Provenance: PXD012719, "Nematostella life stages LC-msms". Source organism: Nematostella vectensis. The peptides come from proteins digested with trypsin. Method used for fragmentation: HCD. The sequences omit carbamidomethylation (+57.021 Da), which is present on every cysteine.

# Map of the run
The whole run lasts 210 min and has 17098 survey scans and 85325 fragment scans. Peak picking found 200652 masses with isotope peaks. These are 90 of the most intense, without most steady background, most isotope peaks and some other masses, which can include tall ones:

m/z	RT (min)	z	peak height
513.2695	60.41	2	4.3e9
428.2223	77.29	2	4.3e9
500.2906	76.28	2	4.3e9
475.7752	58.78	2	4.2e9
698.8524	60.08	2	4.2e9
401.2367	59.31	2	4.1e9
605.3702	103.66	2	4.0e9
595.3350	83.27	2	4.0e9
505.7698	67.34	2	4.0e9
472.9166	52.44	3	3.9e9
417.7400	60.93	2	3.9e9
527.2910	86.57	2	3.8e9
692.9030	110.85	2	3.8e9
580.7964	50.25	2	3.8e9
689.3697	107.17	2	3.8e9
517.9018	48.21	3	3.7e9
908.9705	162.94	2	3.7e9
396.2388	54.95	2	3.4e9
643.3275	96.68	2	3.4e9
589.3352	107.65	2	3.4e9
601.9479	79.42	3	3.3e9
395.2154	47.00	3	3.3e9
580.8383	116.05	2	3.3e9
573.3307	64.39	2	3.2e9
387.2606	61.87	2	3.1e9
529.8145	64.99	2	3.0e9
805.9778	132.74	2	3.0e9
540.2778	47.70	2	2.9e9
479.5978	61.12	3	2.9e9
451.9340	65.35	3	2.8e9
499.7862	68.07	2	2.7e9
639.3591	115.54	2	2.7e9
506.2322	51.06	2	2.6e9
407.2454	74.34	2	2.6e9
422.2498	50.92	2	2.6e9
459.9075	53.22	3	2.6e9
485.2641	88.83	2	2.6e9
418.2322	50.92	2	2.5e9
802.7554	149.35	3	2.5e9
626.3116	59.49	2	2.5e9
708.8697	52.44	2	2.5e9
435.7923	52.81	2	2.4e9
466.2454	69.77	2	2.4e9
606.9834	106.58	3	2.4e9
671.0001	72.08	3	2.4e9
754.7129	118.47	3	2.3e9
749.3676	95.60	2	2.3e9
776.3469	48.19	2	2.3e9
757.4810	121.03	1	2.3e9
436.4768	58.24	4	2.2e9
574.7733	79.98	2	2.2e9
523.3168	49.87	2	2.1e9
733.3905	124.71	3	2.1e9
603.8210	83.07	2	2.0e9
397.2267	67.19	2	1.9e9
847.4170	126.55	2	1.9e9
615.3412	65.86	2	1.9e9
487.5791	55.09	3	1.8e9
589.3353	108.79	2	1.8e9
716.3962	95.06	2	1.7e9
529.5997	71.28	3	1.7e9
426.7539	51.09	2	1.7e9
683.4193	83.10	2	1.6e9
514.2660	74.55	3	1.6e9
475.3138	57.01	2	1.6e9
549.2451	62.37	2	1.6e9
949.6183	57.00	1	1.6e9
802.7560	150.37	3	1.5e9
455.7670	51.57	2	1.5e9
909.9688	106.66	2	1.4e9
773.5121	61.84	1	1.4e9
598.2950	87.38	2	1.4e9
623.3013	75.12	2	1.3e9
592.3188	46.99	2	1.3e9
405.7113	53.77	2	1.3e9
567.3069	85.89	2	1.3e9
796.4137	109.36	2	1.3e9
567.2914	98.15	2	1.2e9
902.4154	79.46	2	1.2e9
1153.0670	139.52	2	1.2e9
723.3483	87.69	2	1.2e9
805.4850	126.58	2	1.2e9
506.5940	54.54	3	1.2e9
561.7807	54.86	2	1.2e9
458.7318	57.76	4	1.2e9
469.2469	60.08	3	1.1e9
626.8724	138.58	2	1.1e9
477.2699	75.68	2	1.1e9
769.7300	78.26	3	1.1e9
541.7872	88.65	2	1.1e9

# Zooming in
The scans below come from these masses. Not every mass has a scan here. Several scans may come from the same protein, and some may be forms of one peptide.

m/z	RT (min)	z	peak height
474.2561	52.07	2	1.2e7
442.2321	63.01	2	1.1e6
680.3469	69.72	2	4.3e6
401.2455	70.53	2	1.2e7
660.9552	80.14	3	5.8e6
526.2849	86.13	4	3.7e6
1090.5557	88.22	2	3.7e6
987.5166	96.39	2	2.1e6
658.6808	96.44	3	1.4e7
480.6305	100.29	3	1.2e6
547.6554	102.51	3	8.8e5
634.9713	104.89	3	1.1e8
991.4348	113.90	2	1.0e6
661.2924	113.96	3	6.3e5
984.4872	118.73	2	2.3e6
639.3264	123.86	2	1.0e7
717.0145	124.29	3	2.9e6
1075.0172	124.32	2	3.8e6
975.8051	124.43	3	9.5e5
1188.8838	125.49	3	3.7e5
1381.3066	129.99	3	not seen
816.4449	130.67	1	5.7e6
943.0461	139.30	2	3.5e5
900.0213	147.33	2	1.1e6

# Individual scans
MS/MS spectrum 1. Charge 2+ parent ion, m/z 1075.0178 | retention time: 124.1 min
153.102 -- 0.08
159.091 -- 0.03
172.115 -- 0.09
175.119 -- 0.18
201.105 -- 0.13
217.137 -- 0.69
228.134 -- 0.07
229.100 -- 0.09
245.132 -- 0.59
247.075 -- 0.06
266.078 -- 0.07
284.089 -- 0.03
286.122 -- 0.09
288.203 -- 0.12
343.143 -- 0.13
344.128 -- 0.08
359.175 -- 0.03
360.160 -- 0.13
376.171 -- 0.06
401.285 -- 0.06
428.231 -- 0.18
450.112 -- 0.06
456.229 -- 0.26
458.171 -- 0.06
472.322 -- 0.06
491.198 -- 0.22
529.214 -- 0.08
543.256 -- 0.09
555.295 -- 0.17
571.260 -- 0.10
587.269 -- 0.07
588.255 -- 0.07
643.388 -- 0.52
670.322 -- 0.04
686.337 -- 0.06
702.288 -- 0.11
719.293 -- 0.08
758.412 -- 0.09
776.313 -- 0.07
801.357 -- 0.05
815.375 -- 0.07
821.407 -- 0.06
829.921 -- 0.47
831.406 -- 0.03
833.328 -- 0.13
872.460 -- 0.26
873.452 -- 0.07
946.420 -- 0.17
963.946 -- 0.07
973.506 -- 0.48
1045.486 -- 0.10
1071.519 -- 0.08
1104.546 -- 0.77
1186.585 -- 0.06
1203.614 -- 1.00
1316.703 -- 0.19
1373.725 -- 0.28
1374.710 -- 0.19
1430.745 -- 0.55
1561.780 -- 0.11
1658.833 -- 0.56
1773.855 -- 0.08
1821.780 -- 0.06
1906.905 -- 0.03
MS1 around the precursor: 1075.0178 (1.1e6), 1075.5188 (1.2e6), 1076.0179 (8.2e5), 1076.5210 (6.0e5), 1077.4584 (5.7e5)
Peptide call: MLMDPMGGIVMTNDGNAILR (99%)
Source protein: T-complex protein 1 subunit gamma (NEMVEDRAFT_v1g237354, A7SLL4)
Fragment ions: y1 at 175.119, y2 at 288.203, y3 at 401.285, y4 at 472.322, y6 at 643.388, y7 at 758.412, y8 at 872.460, y9 at 973.506, y10 at 1104.546, y11 at 1203.614, y12 at 1316.703, y13 at 1373.725, y14 at 1430.745, y15 at 1561.780, y16 at 1658.833, y16(2+) at 829.921, y17 at 1773.855, b2 at 245.132, b3 at 376.171, b4 at 491.198, b5 at 588.255, b6 at 719.293, b7 at 776.313, b8 at 833.328, b9 at 946.420, b10 at 1045.486, y11-NH3 at 1186.585, y16-NH3(2+) at 821.407, a2 at 217.137, int(PM-CO) at 201.105, int(GGI) at 228.134, int(PM) at 229.100, int(MD) at 247.075, int(PMG) at 286.122, int(PMGG) at 343.143, int(MDP) at 344.128, int(MGGI) at 359.175, int(LMD) at 360.160, int(PMGGI) at 456.229, int(PMGGIV) at 555.295

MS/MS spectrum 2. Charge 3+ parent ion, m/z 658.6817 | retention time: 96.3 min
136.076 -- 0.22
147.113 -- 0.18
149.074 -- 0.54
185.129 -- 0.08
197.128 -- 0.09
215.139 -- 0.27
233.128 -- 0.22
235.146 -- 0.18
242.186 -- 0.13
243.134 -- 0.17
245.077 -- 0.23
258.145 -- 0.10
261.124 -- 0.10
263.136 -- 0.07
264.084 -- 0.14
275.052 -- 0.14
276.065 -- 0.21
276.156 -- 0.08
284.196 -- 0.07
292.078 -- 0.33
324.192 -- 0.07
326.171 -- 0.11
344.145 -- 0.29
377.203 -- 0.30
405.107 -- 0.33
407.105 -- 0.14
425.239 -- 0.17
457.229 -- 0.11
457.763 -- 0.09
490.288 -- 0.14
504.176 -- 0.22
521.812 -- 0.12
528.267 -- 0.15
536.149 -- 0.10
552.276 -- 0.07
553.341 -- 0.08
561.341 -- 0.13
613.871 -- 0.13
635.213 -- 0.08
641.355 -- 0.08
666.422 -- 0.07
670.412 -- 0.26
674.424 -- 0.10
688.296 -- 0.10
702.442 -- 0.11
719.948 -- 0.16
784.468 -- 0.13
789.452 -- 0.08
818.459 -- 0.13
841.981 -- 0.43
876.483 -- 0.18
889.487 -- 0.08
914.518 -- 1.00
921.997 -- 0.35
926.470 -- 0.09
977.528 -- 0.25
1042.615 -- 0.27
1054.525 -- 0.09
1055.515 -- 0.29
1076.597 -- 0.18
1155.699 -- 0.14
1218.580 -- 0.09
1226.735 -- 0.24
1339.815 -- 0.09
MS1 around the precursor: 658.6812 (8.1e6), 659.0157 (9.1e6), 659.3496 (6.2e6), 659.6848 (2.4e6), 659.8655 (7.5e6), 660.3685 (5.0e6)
Peptide call: MCDEVIALKPDLVITEK (99%)
Source protein: T-complex protein 1 subunit gamma (NEMVEDRAFT_v1g237354, A7SLL4)
Fragment ions: y1 at 147.113, y2 at 276.156, y3 at 377.203, y4 at 490.288, y6 at 702.442, y8 at 914.518, y8(2+) at 457.763, y9 at 1042.615, y9(2+) at 521.812, y10 at 1155.699, y11 at 1226.735, y11(2+) at 613.871, y12 at 1339.815, y12(2+) at 670.412, y13(2+) at 719.948, y14(2+) at 784.468, y15(2+) at 841.981, y16(2+) at 921.997, b2 at 292.078, b3 at 407.105, b4 at 536.149, b5 at 635.213, y2-H2O at 258.145, a2 at 264.084, int(IA) at 185.129, int(IT-H2O) at 197.128, int(IT) at 215.139, int(LK) at 242.186, int(DE) at 245.077, int(CD) at 276.065, int(VIA) at 284.196, int(PDL) at 326.171, int(DEV) at 344.145, int(CDE) at 405.107, int(PDLV) at 425.239, int(DEVI) at 457.229, int(CDEV) at 504.176

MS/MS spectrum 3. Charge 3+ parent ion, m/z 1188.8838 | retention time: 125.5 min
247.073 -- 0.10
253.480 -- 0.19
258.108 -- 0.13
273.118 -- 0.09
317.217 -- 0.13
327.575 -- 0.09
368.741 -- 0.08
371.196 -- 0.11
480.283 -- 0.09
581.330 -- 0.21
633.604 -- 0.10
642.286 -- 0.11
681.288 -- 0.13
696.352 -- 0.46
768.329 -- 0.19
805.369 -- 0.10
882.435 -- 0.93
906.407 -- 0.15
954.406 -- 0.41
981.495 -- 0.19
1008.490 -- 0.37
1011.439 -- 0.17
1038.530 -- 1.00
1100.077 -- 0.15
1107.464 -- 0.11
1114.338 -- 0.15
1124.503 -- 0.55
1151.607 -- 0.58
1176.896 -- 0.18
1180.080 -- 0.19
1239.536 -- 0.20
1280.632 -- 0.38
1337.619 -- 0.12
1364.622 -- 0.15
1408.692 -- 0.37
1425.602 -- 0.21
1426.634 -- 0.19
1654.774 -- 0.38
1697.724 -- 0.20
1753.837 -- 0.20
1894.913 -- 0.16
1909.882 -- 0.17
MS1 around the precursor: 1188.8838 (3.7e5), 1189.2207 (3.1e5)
Peptide call: HAAEGNTSWGIDGESGQIVDMQELGVWDTYAVK picked at isotope +1 (98%)
Source protein: T-complex protein 1 subunit gamma (NEMVEDRAFT_v1g237354, A7SLL4)
Fragment ions: y3 at 317.217, y4 at 480.283, y5 at 581.330, y6 at 696.352, y7 at 882.435, y8 at 981.495, y9 at 1038.530, y10 at 1151.607, y11 at 1280.632, y12 at 1408.692, y14 at 1654.774, y15 at 1753.837, b7 at 681.288, b8 at 768.329, b9 at 954.406, b10 at 1011.439, b11 at 1124.503, b12 at 1239.536, b14 at 1425.602, b17 at 1697.724, b19 at 1909.882, b11-NH3 at 1107.464, int(DM) at 247.073, int(QE) at 258.108, int(GNT) at 273.118

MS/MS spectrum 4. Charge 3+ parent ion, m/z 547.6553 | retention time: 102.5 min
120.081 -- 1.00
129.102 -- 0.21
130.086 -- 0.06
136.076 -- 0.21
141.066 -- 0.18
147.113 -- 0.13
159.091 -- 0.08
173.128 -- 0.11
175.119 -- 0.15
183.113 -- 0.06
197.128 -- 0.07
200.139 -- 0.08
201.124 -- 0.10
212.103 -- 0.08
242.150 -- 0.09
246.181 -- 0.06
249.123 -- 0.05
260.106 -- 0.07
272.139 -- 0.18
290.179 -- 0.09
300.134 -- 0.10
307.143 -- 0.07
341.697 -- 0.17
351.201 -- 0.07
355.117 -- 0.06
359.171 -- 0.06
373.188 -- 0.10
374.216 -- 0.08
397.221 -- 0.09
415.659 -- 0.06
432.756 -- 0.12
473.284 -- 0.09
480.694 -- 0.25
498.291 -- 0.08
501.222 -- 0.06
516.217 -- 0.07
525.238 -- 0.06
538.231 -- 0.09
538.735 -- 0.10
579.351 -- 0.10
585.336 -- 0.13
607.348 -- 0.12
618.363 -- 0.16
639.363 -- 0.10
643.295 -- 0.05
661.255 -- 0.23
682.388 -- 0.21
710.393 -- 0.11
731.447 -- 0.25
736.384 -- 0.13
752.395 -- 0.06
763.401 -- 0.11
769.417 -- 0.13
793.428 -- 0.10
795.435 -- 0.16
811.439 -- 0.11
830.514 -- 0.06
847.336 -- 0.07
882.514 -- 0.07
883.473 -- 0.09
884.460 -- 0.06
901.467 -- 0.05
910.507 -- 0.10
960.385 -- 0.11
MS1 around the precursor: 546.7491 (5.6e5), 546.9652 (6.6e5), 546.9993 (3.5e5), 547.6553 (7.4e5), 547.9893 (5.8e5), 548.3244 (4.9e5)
Peptide call: SGGRPLAATVLMQIVK (90%)
Source protein: Uncharacterized protein (NEMVEDRAFT_v1g244012, A7SAP7)
Fragment ions: y1 at 147.113, y2 at 246.181, y5 at 618.363, y6 at 731.447, y7 at 830.514, b7 at 639.363, b8 at 710.393, b9 at 811.439, b10 at 910.507, y1-H2O at 129.102, y1-NH3 at 130.086, b9-H2O at 793.428, b9-H2O(2+) at 397.221, a10 at 882.514

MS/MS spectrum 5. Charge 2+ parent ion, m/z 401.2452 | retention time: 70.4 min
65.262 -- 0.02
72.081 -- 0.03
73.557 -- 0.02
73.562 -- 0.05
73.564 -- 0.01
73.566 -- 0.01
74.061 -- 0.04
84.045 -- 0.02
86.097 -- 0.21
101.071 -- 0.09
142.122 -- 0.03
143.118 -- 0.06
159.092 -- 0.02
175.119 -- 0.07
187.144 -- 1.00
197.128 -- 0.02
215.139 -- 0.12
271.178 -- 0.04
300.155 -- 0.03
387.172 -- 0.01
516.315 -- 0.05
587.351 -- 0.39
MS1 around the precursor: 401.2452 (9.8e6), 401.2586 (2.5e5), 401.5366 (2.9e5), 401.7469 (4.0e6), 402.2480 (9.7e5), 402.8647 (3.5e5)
Peptide call: TIADIIR (50%)
Source protein: T-complex protein 1 subunit gamma (NEMVEDRAFT_v1g237354, A7SLL4), if the peptide is right
Fragment ions: y1 at 175.119, y4 at 516.315, y5 at 587.351, b2 at 215.139, y2-NH3 at 271.178, b2-H2O at 197.128, a1 at 74.061, a2 at 187.144, int(IAD) at 300.155, imm(L/I) at 86.097

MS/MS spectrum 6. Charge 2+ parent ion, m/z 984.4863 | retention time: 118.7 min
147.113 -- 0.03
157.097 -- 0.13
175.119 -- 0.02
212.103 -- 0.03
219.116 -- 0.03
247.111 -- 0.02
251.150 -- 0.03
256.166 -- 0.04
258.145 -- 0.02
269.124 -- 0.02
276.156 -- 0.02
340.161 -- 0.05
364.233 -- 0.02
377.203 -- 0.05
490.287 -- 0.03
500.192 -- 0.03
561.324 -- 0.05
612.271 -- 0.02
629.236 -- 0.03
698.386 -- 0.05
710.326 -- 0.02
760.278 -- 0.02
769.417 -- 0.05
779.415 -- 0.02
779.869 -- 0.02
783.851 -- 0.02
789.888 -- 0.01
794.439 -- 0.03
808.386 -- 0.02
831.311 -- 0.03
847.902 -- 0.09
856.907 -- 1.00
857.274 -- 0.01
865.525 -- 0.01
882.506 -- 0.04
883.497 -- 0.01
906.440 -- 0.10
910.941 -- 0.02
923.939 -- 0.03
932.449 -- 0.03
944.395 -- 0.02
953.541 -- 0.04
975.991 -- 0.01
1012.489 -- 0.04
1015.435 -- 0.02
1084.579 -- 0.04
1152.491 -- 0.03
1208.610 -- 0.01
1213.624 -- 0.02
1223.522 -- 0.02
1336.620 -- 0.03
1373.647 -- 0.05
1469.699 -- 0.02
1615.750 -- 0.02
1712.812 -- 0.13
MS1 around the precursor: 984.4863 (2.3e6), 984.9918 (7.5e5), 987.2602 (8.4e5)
Peptide call: (carb)-LVPGGGACEMALAHALTEK (90%)
Source protein: T-complex protein 1 subunit gamma (NEMVEDRAFT_v1g237354, A7SLL4)
Fragment ions: y1 at 147.113, y2 at 276.156, y3 at 377.203, y4 at 490.287, y5 at 561.324, y6 at 698.386, y7 at 769.417, y8 at 882.506, y9 at 953.541, y10 at 1084.579, y11 at 1213.624, y12 at 1373.647, y15(2+) at 779.869, y16 at 1615.750, y16(2+) at 808.386, y17 at 1712.812, y17(2+) at 856.907, y18(2+) at 906.440, b1 at 157.097, b2 at 256.166, b10 at 1015.435, y2-H2O at 258.145, y17-H2O(2+) at 847.902, int(PGG) at 212.103, int(PGGG) at 269.124, int(PGGGA) at 340.161, int(PGGGAC) at 500.192

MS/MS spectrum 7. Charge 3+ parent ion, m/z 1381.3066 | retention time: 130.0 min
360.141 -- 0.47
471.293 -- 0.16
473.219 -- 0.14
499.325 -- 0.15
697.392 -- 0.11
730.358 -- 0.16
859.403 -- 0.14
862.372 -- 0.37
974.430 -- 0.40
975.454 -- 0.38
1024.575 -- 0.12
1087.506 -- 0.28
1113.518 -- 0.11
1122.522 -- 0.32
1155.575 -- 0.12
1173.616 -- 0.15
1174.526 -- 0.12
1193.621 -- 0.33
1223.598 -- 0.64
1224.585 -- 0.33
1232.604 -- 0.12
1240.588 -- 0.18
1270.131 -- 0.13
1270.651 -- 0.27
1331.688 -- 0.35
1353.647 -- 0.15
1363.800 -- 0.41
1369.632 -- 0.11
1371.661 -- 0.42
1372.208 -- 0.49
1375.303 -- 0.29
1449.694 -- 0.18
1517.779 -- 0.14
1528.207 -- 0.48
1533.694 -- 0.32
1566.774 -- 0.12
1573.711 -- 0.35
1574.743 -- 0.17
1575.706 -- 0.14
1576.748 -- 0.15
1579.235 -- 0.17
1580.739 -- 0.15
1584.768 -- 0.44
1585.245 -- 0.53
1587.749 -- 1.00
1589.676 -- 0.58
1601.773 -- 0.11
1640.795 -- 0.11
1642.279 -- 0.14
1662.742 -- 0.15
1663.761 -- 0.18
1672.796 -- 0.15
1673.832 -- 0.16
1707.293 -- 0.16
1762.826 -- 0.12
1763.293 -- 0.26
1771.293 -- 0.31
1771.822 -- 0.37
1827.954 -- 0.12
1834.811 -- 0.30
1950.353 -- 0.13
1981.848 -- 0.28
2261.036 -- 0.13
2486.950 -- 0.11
Peptide call: TEELKEEDIGTGAGLFEVNKFGDEYFTFITECNNPK (90%)
Source protein: T-complex protein 1 subunit gamma (NEMVEDRAFT_v1g237354, A7SLL4)
Fragment ions: y7 at 862.372, y8 at 975.454, y9 at 1122.522, y12 at 1533.694, y13 at 1662.742, y15 at 1834.811, y16 at 1981.848, y27(2+) at 1528.207, y28(2+) at 1584.768, y29(2+) at 1642.279, y31(2+) at 1771.293, b3 at 360.141, b4 at 473.219, b6 at 730.358, b7 at 859.403, b8 at 974.430, b9 at 1087.506, b23(2+) at 1240.588, b29(2+) at 1640.795, y31-NH3(2+) at 1762.826, b16-H2O at 1672.796, b28-NH3(2+) at 1575.706, p-H2O(3+) at 1375.303

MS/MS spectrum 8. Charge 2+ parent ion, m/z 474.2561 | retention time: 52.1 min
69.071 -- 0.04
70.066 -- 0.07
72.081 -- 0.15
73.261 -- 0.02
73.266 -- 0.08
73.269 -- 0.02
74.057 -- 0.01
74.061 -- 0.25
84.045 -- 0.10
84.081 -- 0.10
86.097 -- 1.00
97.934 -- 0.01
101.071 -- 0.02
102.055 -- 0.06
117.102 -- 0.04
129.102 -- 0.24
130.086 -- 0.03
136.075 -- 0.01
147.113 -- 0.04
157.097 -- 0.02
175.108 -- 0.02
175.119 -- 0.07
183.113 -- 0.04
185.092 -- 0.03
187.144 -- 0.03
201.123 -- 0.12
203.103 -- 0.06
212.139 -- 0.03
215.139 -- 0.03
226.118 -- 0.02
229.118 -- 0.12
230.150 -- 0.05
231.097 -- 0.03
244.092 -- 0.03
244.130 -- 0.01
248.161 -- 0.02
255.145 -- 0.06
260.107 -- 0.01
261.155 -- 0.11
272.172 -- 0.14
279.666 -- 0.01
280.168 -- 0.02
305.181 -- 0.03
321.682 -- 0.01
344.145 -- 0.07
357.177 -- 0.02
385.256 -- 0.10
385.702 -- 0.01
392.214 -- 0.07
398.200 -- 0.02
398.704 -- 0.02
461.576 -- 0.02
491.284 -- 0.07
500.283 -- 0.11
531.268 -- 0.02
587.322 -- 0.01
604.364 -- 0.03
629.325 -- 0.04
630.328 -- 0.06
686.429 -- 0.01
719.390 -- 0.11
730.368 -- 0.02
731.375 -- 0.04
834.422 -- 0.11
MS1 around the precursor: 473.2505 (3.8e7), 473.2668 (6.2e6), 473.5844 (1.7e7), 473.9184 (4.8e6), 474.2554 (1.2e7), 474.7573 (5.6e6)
Peptide call: IDDIVSGTK (99%)
Source protein: T-complex protein 1 subunit gamma (NEMVEDRAFT_v1g237354, A7SLL4)
Fragment ions: y1 at 147.113, y2 at 248.161, y3 at 305.181, y4 at 392.214, y5 at 491.284, y6 at 604.364, y7 at 719.390, y8 at 834.422, b2 at 229.118, b3 at 344.145, y1-H2O at 129.102, y1-NH3 at 130.086, y2-H2O at 230.150, a2 at 201.123, int(VSG-H2O) at 226.118, int(VSG) at 244.130, imm(V) at 72.081, imm(T) at 74.061, imm(K-NH3) at 84.081, imm(L/I) at 86.097
Likely also present: TKQDLTTEDIPR, charge 3, m/z 472.92; its peaks: y1 at 175.119, y2 at 272.172, y3 at 385.256, y4 at 500.283, y5 at 629.325, y6 at 730.368

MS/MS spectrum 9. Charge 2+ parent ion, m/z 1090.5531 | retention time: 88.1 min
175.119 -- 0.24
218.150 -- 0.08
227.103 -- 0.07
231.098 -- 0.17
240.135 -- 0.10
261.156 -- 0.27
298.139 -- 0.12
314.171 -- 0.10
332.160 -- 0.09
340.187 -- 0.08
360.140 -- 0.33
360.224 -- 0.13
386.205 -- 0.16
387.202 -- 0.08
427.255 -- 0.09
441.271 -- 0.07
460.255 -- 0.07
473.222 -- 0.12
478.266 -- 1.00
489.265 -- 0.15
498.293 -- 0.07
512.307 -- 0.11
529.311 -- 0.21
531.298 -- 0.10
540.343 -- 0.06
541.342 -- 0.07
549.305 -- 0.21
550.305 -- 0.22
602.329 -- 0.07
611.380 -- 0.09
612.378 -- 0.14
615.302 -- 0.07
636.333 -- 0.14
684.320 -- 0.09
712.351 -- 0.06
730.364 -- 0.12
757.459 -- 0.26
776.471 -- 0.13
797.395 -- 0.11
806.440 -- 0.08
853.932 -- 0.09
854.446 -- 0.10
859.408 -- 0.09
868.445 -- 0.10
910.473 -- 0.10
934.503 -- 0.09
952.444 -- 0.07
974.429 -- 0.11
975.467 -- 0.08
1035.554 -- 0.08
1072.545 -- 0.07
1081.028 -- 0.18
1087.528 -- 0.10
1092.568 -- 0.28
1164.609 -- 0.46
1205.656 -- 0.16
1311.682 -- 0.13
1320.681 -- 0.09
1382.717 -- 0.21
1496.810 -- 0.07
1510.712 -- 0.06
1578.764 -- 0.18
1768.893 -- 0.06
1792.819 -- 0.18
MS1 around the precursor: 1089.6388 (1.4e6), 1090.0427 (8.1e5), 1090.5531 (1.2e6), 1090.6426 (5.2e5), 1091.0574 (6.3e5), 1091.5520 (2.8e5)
Peptide call: TEELKEEDIGTGAGLFEVNK picked at isotope +1 (90%)
Source protein: T-complex protein 1 subunit gamma (NEMVEDRAFT_v1g237354, A7SLL4)
Fragment ions: y2 at 261.156, y3 at 360.224, y4 at 489.265, y5 at 636.333, y7 at 806.440, y9 at 934.503, y10 at 1035.554, y11 at 1092.568, y12 at 1205.656, y13 at 1320.681, y15 at 1578.764, y16(2+) at 853.932, y17(2+) at 910.473, b2 at 231.098, b3 at 360.140, b4 at 473.222, b6 at 730.364, b7 at 859.408, b8 at 974.429, b9 at 1087.528, b6-H2O at 712.351, p-H2O(2+) at 1081.028

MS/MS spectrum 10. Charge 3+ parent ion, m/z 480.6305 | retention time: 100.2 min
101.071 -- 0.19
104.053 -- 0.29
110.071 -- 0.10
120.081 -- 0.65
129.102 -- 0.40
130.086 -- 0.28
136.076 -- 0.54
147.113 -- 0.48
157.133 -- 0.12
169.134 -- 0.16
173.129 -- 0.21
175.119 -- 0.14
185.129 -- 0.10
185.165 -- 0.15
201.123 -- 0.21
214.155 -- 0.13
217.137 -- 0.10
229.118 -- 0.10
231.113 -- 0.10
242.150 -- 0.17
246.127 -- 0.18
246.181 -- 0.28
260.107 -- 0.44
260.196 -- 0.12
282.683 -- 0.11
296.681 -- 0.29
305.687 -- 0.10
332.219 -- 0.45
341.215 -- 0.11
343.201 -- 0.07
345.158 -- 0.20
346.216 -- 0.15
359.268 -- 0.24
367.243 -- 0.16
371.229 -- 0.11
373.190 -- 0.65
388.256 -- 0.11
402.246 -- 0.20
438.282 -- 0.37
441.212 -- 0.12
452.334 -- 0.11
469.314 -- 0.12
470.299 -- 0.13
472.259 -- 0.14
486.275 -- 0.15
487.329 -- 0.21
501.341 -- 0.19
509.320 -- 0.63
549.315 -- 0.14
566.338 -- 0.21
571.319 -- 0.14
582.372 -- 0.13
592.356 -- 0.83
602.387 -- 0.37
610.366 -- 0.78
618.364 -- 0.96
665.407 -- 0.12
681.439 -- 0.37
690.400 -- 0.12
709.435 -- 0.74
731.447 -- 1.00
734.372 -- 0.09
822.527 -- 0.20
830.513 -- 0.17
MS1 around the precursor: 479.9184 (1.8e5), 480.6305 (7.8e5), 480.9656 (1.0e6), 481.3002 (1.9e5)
Relative to scan 4, the neutral mass is about 201.07 Da lighter. Shared peaks include that scan's y1, y2, y5, y6 and y7. Shifted by that mass: that scan's b7 to 438.282 (b4 here), b8 to 509.320 (b5 here), b9 to 610.366 (b6 here), b10 to 709.435 (b7 here).
Peptide call: RPLAATVLMQIVK (99%)
Source protein: Uncharacterized protein (NEMVEDRAFT_v1g244012, A7SAP7)
Fragment ions: y1 at 147.113, y2 at 246.181, y3 at 359.268, y5 at 618.364, y6 at 731.447, y7 at 830.513, b3 at 367.243, b4 at 438.282, b5 at 509.320, b6 at 610.366, b6(2+) at 305.687, b7 at 709.435, y1-H2O at 129.102, y1-NH3 at 130.086, y4-H2O at 469.314, y4-NH3 at 470.299, b3-H2O(2+) at 175.119, b6-H2O at 592.356, b6-H2O(2+) at 296.681, b7-H2O(2+) at 346.216, a6 at 582.372, a7 at 681.439, int(LA-CO) at 157.133, int(TV-CO) at 173.129, int(LA) at 185.129, int(TV) at 201.123, int(QI-CO) at 214.155, int(QI) at 242.150, int(MQ) at 260.107, int(QIV) at 341.215, int(LMQ) at 373.190, int(VLMQ) at 472.259, int(LMQI) at 486.275, imm(Q) at 101.071, imm(M) at 104.053

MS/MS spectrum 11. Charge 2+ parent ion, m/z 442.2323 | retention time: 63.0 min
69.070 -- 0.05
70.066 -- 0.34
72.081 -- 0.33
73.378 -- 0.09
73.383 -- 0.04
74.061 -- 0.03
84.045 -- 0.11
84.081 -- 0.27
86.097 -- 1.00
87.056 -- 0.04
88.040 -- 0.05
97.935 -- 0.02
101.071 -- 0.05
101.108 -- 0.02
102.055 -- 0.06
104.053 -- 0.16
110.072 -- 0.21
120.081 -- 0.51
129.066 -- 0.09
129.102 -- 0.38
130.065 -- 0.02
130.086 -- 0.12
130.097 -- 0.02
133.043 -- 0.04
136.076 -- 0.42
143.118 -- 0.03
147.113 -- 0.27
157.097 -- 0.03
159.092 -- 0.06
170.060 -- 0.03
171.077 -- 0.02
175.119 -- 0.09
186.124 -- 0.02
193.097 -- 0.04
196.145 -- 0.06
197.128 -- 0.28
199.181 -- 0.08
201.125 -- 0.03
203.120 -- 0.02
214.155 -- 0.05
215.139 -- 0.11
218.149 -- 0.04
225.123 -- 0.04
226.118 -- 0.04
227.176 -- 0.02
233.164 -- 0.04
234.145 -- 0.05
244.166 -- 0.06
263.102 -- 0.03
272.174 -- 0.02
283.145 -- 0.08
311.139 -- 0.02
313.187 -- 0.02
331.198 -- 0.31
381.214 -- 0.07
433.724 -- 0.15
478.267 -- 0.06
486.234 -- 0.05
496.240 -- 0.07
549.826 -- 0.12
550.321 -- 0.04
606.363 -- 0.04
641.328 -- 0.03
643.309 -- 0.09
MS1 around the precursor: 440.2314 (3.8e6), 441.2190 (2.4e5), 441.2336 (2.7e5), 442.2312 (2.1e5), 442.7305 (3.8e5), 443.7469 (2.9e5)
Peptide call: EIYFPSK (90%)
Source protein: TIMELESS-interacting protein (NEMVEDRAFT_v1g216720, A7SSD6)
Fragment ions: y1 at 147.113, y2 at 234.145, y3 at 331.198, y4 at 478.267, y5 at 641.328, y1-H2O at 129.102, y1-NH3 at 130.086, y3-H2O at 313.187, b2-H2O at 225.123, a1 at 102.055, a2 at 215.139, int(YF-CO) at 283.145, int(YF) at 311.139, imm(P) at 70.066, imm(E-H2O) at 84.045, imm(K-NH3) at 84.081, imm(L/I) at 86.097, imm(K) at 101.108, imm(F) at 120.081, imm(Y) at 136.076

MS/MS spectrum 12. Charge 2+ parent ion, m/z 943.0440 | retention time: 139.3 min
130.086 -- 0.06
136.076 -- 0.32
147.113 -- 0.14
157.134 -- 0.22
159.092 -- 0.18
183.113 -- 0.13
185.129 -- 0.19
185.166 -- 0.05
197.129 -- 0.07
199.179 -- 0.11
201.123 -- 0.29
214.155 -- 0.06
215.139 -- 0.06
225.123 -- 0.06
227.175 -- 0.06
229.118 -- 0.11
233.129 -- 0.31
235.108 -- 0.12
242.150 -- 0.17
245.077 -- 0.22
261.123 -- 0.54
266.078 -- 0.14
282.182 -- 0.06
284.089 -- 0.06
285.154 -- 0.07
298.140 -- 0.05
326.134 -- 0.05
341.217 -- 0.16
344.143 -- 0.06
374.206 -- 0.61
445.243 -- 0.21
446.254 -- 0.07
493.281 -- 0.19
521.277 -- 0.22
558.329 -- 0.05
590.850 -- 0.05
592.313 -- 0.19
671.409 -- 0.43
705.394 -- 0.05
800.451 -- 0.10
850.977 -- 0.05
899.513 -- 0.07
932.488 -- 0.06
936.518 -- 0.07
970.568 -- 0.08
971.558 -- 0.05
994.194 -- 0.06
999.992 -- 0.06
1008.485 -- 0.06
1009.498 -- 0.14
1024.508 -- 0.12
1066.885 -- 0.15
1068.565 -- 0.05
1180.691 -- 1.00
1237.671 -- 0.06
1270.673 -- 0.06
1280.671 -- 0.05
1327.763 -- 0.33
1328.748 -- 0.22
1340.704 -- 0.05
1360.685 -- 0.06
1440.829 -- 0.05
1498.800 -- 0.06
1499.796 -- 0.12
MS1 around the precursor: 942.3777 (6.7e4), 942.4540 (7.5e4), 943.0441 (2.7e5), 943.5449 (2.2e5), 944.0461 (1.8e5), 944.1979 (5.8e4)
Peptide call: AIPYLFPLAVEPSLNLK (99%)
Source protein: Protein kinase domain-containing protein (NEMVEDRAFT_v1g100135, A7S0J5)
Fragment ions: y1 at 147.113, y6 at 671.409, y7 at 800.451, y8 at 899.513, y9 at 970.568, y11 at 1180.691, y11(2+) at 590.850, y12 at 1327.763, y13 at 1440.829, y15(2+) at 850.977, b2 at 185.129, b3 at 282.182, b4 at 445.243, b5 at 558.329, b6 at 705.394, y1-NH3 at 130.086, a2 at 157.134, int(LNL) at 341.217, int(IPY) at 374.206, int(PYLF) at 521.277, imm(Y) at 136.076

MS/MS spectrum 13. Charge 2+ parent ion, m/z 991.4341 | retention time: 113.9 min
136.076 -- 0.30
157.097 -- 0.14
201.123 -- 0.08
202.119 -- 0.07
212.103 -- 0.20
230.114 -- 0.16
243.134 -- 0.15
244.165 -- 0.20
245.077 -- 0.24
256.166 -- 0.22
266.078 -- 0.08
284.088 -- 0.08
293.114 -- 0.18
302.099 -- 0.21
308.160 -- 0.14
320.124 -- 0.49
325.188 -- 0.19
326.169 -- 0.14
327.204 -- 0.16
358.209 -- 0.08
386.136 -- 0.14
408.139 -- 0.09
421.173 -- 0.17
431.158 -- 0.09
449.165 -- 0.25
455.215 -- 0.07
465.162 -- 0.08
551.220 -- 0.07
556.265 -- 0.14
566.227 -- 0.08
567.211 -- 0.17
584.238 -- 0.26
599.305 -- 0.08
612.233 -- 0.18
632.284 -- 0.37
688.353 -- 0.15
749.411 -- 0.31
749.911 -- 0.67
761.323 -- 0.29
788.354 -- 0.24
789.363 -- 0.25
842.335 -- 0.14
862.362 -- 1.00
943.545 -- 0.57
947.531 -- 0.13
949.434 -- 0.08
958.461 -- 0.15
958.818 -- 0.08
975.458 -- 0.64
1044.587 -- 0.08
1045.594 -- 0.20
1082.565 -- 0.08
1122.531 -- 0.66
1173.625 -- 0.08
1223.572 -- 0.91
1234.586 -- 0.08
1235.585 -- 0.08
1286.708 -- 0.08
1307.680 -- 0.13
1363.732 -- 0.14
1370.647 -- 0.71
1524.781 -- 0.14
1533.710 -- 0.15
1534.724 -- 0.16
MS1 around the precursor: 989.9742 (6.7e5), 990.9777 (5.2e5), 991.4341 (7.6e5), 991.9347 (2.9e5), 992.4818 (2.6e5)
Compared with scan 7, this peptide measures about 2160.04 Da lighter. Recurring here: scan 7's y7, y8, y9 and y12.
Peptide call: FGDEYFTFITECNNPK (99%)
Source protein: T-complex protein 1 subunit gamma (NEMVEDRAFT_v1g237354, A7SLL4)
Fragment ions: y2 at 244.165, y3 at 358.209, y5 at 632.284, y6 at 761.323, y7 at 862.362, y8 at 975.458, y9 at 1122.531, y10 at 1223.572, y11 at 1370.647, y12 at 1533.710, b3 at 320.124, b4 at 449.165, b5 at 612.233, b4-H2O at 431.158, b7-H2O at 842.335, a4 at 421.173, a5 at 584.238, int(NP) at 212.103, int(DE) at 245.077, int(GDE-H2O) at 284.088, int(EY) at 293.114, int(GDE) at 302.099, int(DEY) at 408.139, int(GDEY) at 465.162, imm(Y) at 136.076, y12+i at 1534.724

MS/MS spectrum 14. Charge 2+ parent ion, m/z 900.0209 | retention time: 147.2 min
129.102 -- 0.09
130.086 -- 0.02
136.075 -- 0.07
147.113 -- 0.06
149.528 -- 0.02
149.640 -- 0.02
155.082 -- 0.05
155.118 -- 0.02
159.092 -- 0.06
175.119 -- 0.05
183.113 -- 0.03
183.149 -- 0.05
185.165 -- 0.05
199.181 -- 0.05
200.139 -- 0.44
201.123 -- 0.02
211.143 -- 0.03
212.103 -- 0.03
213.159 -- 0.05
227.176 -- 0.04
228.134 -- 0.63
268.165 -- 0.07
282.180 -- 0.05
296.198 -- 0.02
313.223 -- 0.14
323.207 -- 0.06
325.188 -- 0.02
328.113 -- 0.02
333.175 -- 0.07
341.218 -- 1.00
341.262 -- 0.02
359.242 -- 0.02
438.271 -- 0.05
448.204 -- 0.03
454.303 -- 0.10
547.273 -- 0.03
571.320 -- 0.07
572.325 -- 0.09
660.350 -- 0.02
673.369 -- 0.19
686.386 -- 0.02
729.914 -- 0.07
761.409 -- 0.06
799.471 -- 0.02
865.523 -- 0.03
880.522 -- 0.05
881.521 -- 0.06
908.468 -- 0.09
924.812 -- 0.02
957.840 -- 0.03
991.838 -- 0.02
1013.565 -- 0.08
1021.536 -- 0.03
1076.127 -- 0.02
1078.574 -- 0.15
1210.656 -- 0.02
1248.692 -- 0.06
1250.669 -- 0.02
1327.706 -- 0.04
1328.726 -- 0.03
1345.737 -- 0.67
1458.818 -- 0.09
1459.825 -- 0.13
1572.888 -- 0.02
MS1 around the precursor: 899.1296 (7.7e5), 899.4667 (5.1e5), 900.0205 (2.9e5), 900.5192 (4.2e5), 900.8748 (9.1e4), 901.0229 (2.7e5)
Peptide call: NLILPGIGLFTIVDGEK (99%)
Source protein: NEDD8-activating enzyme E1 regulatory subunit (NEMVEDRAFT_v1g182319, A7RV71)
Fragment ions: y1 at 147.113, y3 at 333.175, y4 at 448.204, y5 at 547.273, y6 at 660.350, y7 at 761.409, y8 at 908.468, y10 at 1078.574, y12 at 1248.692, y13 at 1345.737, y13(2+) at 673.369, y14 at 1458.818, y14(2+) at 729.914, b2 at 228.134, b3 at 341.218, b4 at 454.303, y1-H2O at 129.102, y1-NH3 at 130.086, b3-H2O at 323.207, a2 at 200.139, a3 at 313.223, int(PG) at 155.082, int(LP-CO) at 183.149, int(IV-CO) at 185.165, int(LI-CO) at 199.181, int(LP) at 211.143, int(IV) at 213.159, int(LI) at 227.176, int(LPG) at 268.165, int(PGIG) at 325.188, int(PGIGL) at 438.271, y14+i at 1459.825

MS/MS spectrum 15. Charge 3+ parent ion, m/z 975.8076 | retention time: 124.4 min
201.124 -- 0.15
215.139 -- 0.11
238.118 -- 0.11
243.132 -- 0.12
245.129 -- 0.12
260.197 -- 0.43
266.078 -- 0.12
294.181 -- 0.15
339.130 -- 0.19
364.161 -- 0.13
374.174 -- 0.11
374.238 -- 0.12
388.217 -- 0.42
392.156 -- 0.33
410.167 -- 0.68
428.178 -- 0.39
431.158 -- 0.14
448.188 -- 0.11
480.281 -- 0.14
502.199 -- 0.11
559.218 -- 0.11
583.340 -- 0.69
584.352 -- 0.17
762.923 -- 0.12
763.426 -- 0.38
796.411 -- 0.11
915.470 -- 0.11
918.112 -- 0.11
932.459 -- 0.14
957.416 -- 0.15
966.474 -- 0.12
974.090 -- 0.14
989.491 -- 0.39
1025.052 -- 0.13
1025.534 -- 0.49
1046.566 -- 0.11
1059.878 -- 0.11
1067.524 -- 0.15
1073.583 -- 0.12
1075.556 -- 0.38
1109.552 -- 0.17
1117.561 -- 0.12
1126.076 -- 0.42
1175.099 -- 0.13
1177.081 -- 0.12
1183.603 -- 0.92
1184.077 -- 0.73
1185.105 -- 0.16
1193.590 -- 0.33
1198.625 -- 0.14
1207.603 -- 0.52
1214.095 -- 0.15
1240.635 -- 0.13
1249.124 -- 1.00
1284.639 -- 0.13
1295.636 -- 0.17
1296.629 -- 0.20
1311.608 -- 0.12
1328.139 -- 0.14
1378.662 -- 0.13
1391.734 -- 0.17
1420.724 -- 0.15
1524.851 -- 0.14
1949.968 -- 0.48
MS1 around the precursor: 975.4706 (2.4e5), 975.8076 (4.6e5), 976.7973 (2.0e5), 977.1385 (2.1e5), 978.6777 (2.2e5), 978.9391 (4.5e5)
Peptide call: unassigned

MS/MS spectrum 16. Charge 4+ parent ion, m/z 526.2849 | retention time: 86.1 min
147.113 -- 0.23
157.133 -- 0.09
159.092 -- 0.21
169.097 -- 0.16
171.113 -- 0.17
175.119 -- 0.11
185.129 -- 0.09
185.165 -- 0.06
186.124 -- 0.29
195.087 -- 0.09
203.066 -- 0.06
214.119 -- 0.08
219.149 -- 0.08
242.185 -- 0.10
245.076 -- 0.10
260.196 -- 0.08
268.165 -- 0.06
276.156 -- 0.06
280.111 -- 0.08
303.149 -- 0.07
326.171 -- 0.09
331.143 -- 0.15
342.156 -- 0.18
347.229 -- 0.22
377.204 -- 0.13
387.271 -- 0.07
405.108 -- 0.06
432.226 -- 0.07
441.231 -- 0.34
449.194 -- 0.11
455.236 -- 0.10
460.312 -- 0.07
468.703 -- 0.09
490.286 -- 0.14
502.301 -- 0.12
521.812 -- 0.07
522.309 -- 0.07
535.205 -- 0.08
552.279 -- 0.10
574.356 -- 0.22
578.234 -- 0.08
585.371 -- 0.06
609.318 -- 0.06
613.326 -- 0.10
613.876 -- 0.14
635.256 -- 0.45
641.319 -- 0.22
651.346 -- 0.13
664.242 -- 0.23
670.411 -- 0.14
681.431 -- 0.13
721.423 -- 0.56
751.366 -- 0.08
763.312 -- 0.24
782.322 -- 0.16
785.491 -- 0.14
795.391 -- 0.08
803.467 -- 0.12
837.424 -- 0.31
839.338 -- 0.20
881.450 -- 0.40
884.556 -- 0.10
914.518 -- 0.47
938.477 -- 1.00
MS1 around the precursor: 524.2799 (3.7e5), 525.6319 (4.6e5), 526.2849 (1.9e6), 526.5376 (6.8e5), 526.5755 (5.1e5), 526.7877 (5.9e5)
Against scan 2, this peptide measures about 128.09 Da heavier. Recurring here: scan 2's y1, y2, y3, y4, y8, y9(2+), y11(2+) and y12(2+). Moved by the same mass: that scan's b3 to 535.205 (b4 here), b4 to 664.242 (b5 here), b5 to 763.312 (b6 here).
Peptide call: KMCDEVIALKPDLVITEK (99%)
Source protein: T-complex protein 1 subunit gamma (NEMVEDRAFT_v1g237354, A7SLL4)
Fragment ions: y1 at 147.113, y2 at 276.156, y3 at 377.204, y4 at 490.286, y8 at 914.518, y9(2+) at 521.812, y11(2+) at 613.876, y12(2+) at 670.411, b4 at 535.205, b5 at 664.242, b6 at 763.312, y9(2+)+i at 522.309
Likely also present: GHFLWPGFGENCR, charge 3, m/z 526.24; its peaks: y1 at 175.119, b2 at 195.087, b3 at 342.156, y3 at 449.194, y4 at 578.234, y5 at 635.256, b5 at 641.319, y6 at 782.322, b7 at 795.391

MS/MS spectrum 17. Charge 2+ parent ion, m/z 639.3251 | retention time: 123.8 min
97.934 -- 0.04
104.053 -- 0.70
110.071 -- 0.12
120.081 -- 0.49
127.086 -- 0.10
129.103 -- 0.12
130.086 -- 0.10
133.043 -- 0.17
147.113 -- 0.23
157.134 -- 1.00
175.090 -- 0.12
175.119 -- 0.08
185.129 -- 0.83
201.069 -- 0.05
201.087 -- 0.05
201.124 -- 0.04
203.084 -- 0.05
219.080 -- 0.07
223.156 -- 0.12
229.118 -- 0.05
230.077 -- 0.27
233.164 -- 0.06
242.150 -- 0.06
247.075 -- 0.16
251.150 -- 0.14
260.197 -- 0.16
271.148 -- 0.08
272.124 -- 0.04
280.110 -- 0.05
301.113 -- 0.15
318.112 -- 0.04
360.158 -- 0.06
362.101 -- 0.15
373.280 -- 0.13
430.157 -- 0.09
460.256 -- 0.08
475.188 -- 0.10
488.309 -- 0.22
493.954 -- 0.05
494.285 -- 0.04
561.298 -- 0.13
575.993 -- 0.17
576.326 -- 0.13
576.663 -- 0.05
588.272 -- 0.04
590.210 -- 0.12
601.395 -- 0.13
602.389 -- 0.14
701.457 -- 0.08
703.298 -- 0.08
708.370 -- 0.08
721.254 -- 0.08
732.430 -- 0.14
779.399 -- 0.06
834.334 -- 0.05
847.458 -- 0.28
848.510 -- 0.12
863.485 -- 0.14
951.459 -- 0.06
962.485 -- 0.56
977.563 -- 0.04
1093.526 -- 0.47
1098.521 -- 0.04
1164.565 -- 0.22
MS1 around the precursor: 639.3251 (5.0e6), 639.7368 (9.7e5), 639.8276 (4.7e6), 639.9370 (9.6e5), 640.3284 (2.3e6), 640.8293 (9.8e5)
Peptide call: LAMDDMIDILK (99%)
Source protein: T-complex protein 1 subunit gamma (NEMVEDRAFT_v1g237354, A7SLL4)
Fragment ions: y1 at 147.113, y2 at 260.197, y3 at 373.280, y4 at 488.309, y5 at 601.395, y6 at 732.430, y7 at 847.458, y8 at 962.485, y9 at 1093.526, y10 at 1164.565, b2 at 185.129, y1-H2O at 129.103, y1-NH3 at 130.086, a2 at 157.134, int(AM-CO) at 175.090, int(ID-CO) at 201.124, int(AM) at 203.084, int(MD-CO) at 219.080, int(ID) at 229.118, int(MD) at 247.075, int(AMD) at 318.112, int(DMI) at 360.158, int(MDD) at 362.101, int(DDMI) at 475.188, imm(M) at 104.053

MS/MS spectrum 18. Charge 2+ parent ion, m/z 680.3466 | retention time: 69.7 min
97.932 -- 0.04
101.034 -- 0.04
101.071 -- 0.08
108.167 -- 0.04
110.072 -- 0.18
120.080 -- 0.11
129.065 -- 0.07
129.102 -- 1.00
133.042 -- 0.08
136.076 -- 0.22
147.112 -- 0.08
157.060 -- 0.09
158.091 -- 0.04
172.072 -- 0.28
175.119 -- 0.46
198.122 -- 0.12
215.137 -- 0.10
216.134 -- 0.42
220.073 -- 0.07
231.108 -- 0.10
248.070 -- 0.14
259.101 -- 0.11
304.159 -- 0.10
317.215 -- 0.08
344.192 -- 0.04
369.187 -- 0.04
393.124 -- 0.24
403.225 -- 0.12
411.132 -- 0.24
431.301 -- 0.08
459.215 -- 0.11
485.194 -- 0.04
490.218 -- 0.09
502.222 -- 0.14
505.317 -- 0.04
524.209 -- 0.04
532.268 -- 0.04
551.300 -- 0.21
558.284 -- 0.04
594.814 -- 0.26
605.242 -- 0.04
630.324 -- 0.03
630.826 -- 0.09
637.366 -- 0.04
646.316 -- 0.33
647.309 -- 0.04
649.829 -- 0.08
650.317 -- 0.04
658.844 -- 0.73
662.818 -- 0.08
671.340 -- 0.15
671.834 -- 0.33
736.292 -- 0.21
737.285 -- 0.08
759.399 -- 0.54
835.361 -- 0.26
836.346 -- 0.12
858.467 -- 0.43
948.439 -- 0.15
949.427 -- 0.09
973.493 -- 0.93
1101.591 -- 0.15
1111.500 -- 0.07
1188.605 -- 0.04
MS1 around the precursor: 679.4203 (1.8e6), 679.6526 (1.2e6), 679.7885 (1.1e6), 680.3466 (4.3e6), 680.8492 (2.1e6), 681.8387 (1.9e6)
Peptide call: (carb)-GASKDVLNEVER (90%)
Source protein: T-complex protein 1 subunit gamma (NEMVEDRAFT_v1g237354, A7SLL4)
Fragment ions: y1 at 175.119, y2 at 304.159, y3 at 403.225, y4 at 532.268, y5 at 646.316, y6 at 759.399, y7 at 858.467, y8 at 973.493, y9 at 1101.591, y9(2+) at 551.300, y10 at 1188.605, y10(2+) at 594.814, y11(2+) at 630.324, b1 at 101.034, b2 at 172.072, b3 at 259.101, b5 at 502.222, y1-NH3 at 158.091, b4-H2O at 369.187, b5-NH3 at 485.194, a3 at 231.108, p-H2O(2+) at 671.340, p-NH3(2+) at 671.834, int(SK-H2O) at 198.122, int(SK) at 216.134

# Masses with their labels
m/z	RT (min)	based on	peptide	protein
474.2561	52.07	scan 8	IDDIVSGTK	T-complex protein 1 subunit gamma (A7SLL4)
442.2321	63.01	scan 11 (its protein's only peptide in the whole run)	EIYFPSK	TIMELESS-interacting protein (A7SSD6) (rests on one peptide)
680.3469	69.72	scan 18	(carb)-GASKDVLNEVER	T-complex protein 1 subunit gamma (A7SLL4)
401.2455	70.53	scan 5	TIADIIR (only a guess)	T-complex protein 1 subunit gamma (A7SLL4), if the peptide is right
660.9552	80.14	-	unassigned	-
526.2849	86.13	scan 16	KMCDEVIALKPDLVITEK	T-complex protein 1 subunit gamma (A7SLL4)
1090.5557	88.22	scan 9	TEELKEEDIGTGAGLFEVNK picked at isotope +1	T-complex protein 1 subunit gamma (A7SLL4)
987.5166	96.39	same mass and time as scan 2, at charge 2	MCDEVIALKPDLVITEK	T-complex protein 1 subunit gamma (A7SLL4)
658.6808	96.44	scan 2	MCDEVIALKPDLVITEK	T-complex protein 1 subunit gamma (A7SLL4)
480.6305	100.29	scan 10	RPLAATVLMQIVK	Uncharacterized protein (A7SAP7)
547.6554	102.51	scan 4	SGGRPLAATVLMQIVK	Uncharacterized protein (A7SAP7)
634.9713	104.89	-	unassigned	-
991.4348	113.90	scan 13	FGDEYFTFITECNNPK	T-complex protein 1 subunit gamma (A7SLL4)
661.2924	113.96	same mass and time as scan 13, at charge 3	FGDEYFTFITECNNPK	T-complex protein 1 subunit gamma (A7SLL4)
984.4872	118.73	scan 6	(carb)-LVPGGGACEMALAHALTEK	T-complex protein 1 subunit gamma (A7SLL4)
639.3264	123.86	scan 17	LAMDDMIDILK	T-complex protein 1 subunit gamma (A7SLL4)
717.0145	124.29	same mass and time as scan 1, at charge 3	MLMDPMGGIVMTNDGNAILR	T-complex protein 1 subunit gamma (A7SLL4)
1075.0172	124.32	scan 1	MLMDPMGGIVMTNDGNAILR	T-complex protein 1 subunit gamma (A7SLL4)
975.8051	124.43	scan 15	unassigned	-
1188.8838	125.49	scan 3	HAAEGNTSWGIDGESGQIVDMQELGVWDTYAVK picked at isotope +1	T-complex protein 1 subunit gamma (A7SLL4)
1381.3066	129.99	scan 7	TEELKEEDIGTGAGLFEVNKFGDEYFTFITECNNPK	T-complex protein 1 subunit gamma (A7SLL4)
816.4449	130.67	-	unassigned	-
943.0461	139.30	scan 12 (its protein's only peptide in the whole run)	AIPYLFPLAVEPSLNLK	Protein kinase domain-containing protein (A7S0J5) (rests on one peptide)
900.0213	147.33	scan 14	NLILPGIGLFTIVDGEK	NEDD8-activating enzyme E1 regulatory subunit (A7RV71)

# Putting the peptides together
- Scans 1, 2, 3, 6, 7, 8, 9, 13, 16, 17 and 18: 11 peptides of T-complex protein 1 subunit gamma (NEMVEDRAFT_v1g237354, A7SLL4). These scans cover residues 45-64, 124-134, 274-291, 332-367, 375-386, 404-422, 467-499 and 516-524 of its 541 residues. Scan 5 may belong here too.
- Scans 4 and 10: 2 peptides of Uncharacterized protein (NEMVEDRAFT_v1g244012, A7SAP7). These scans cover residues 172-187 of its 299 residues.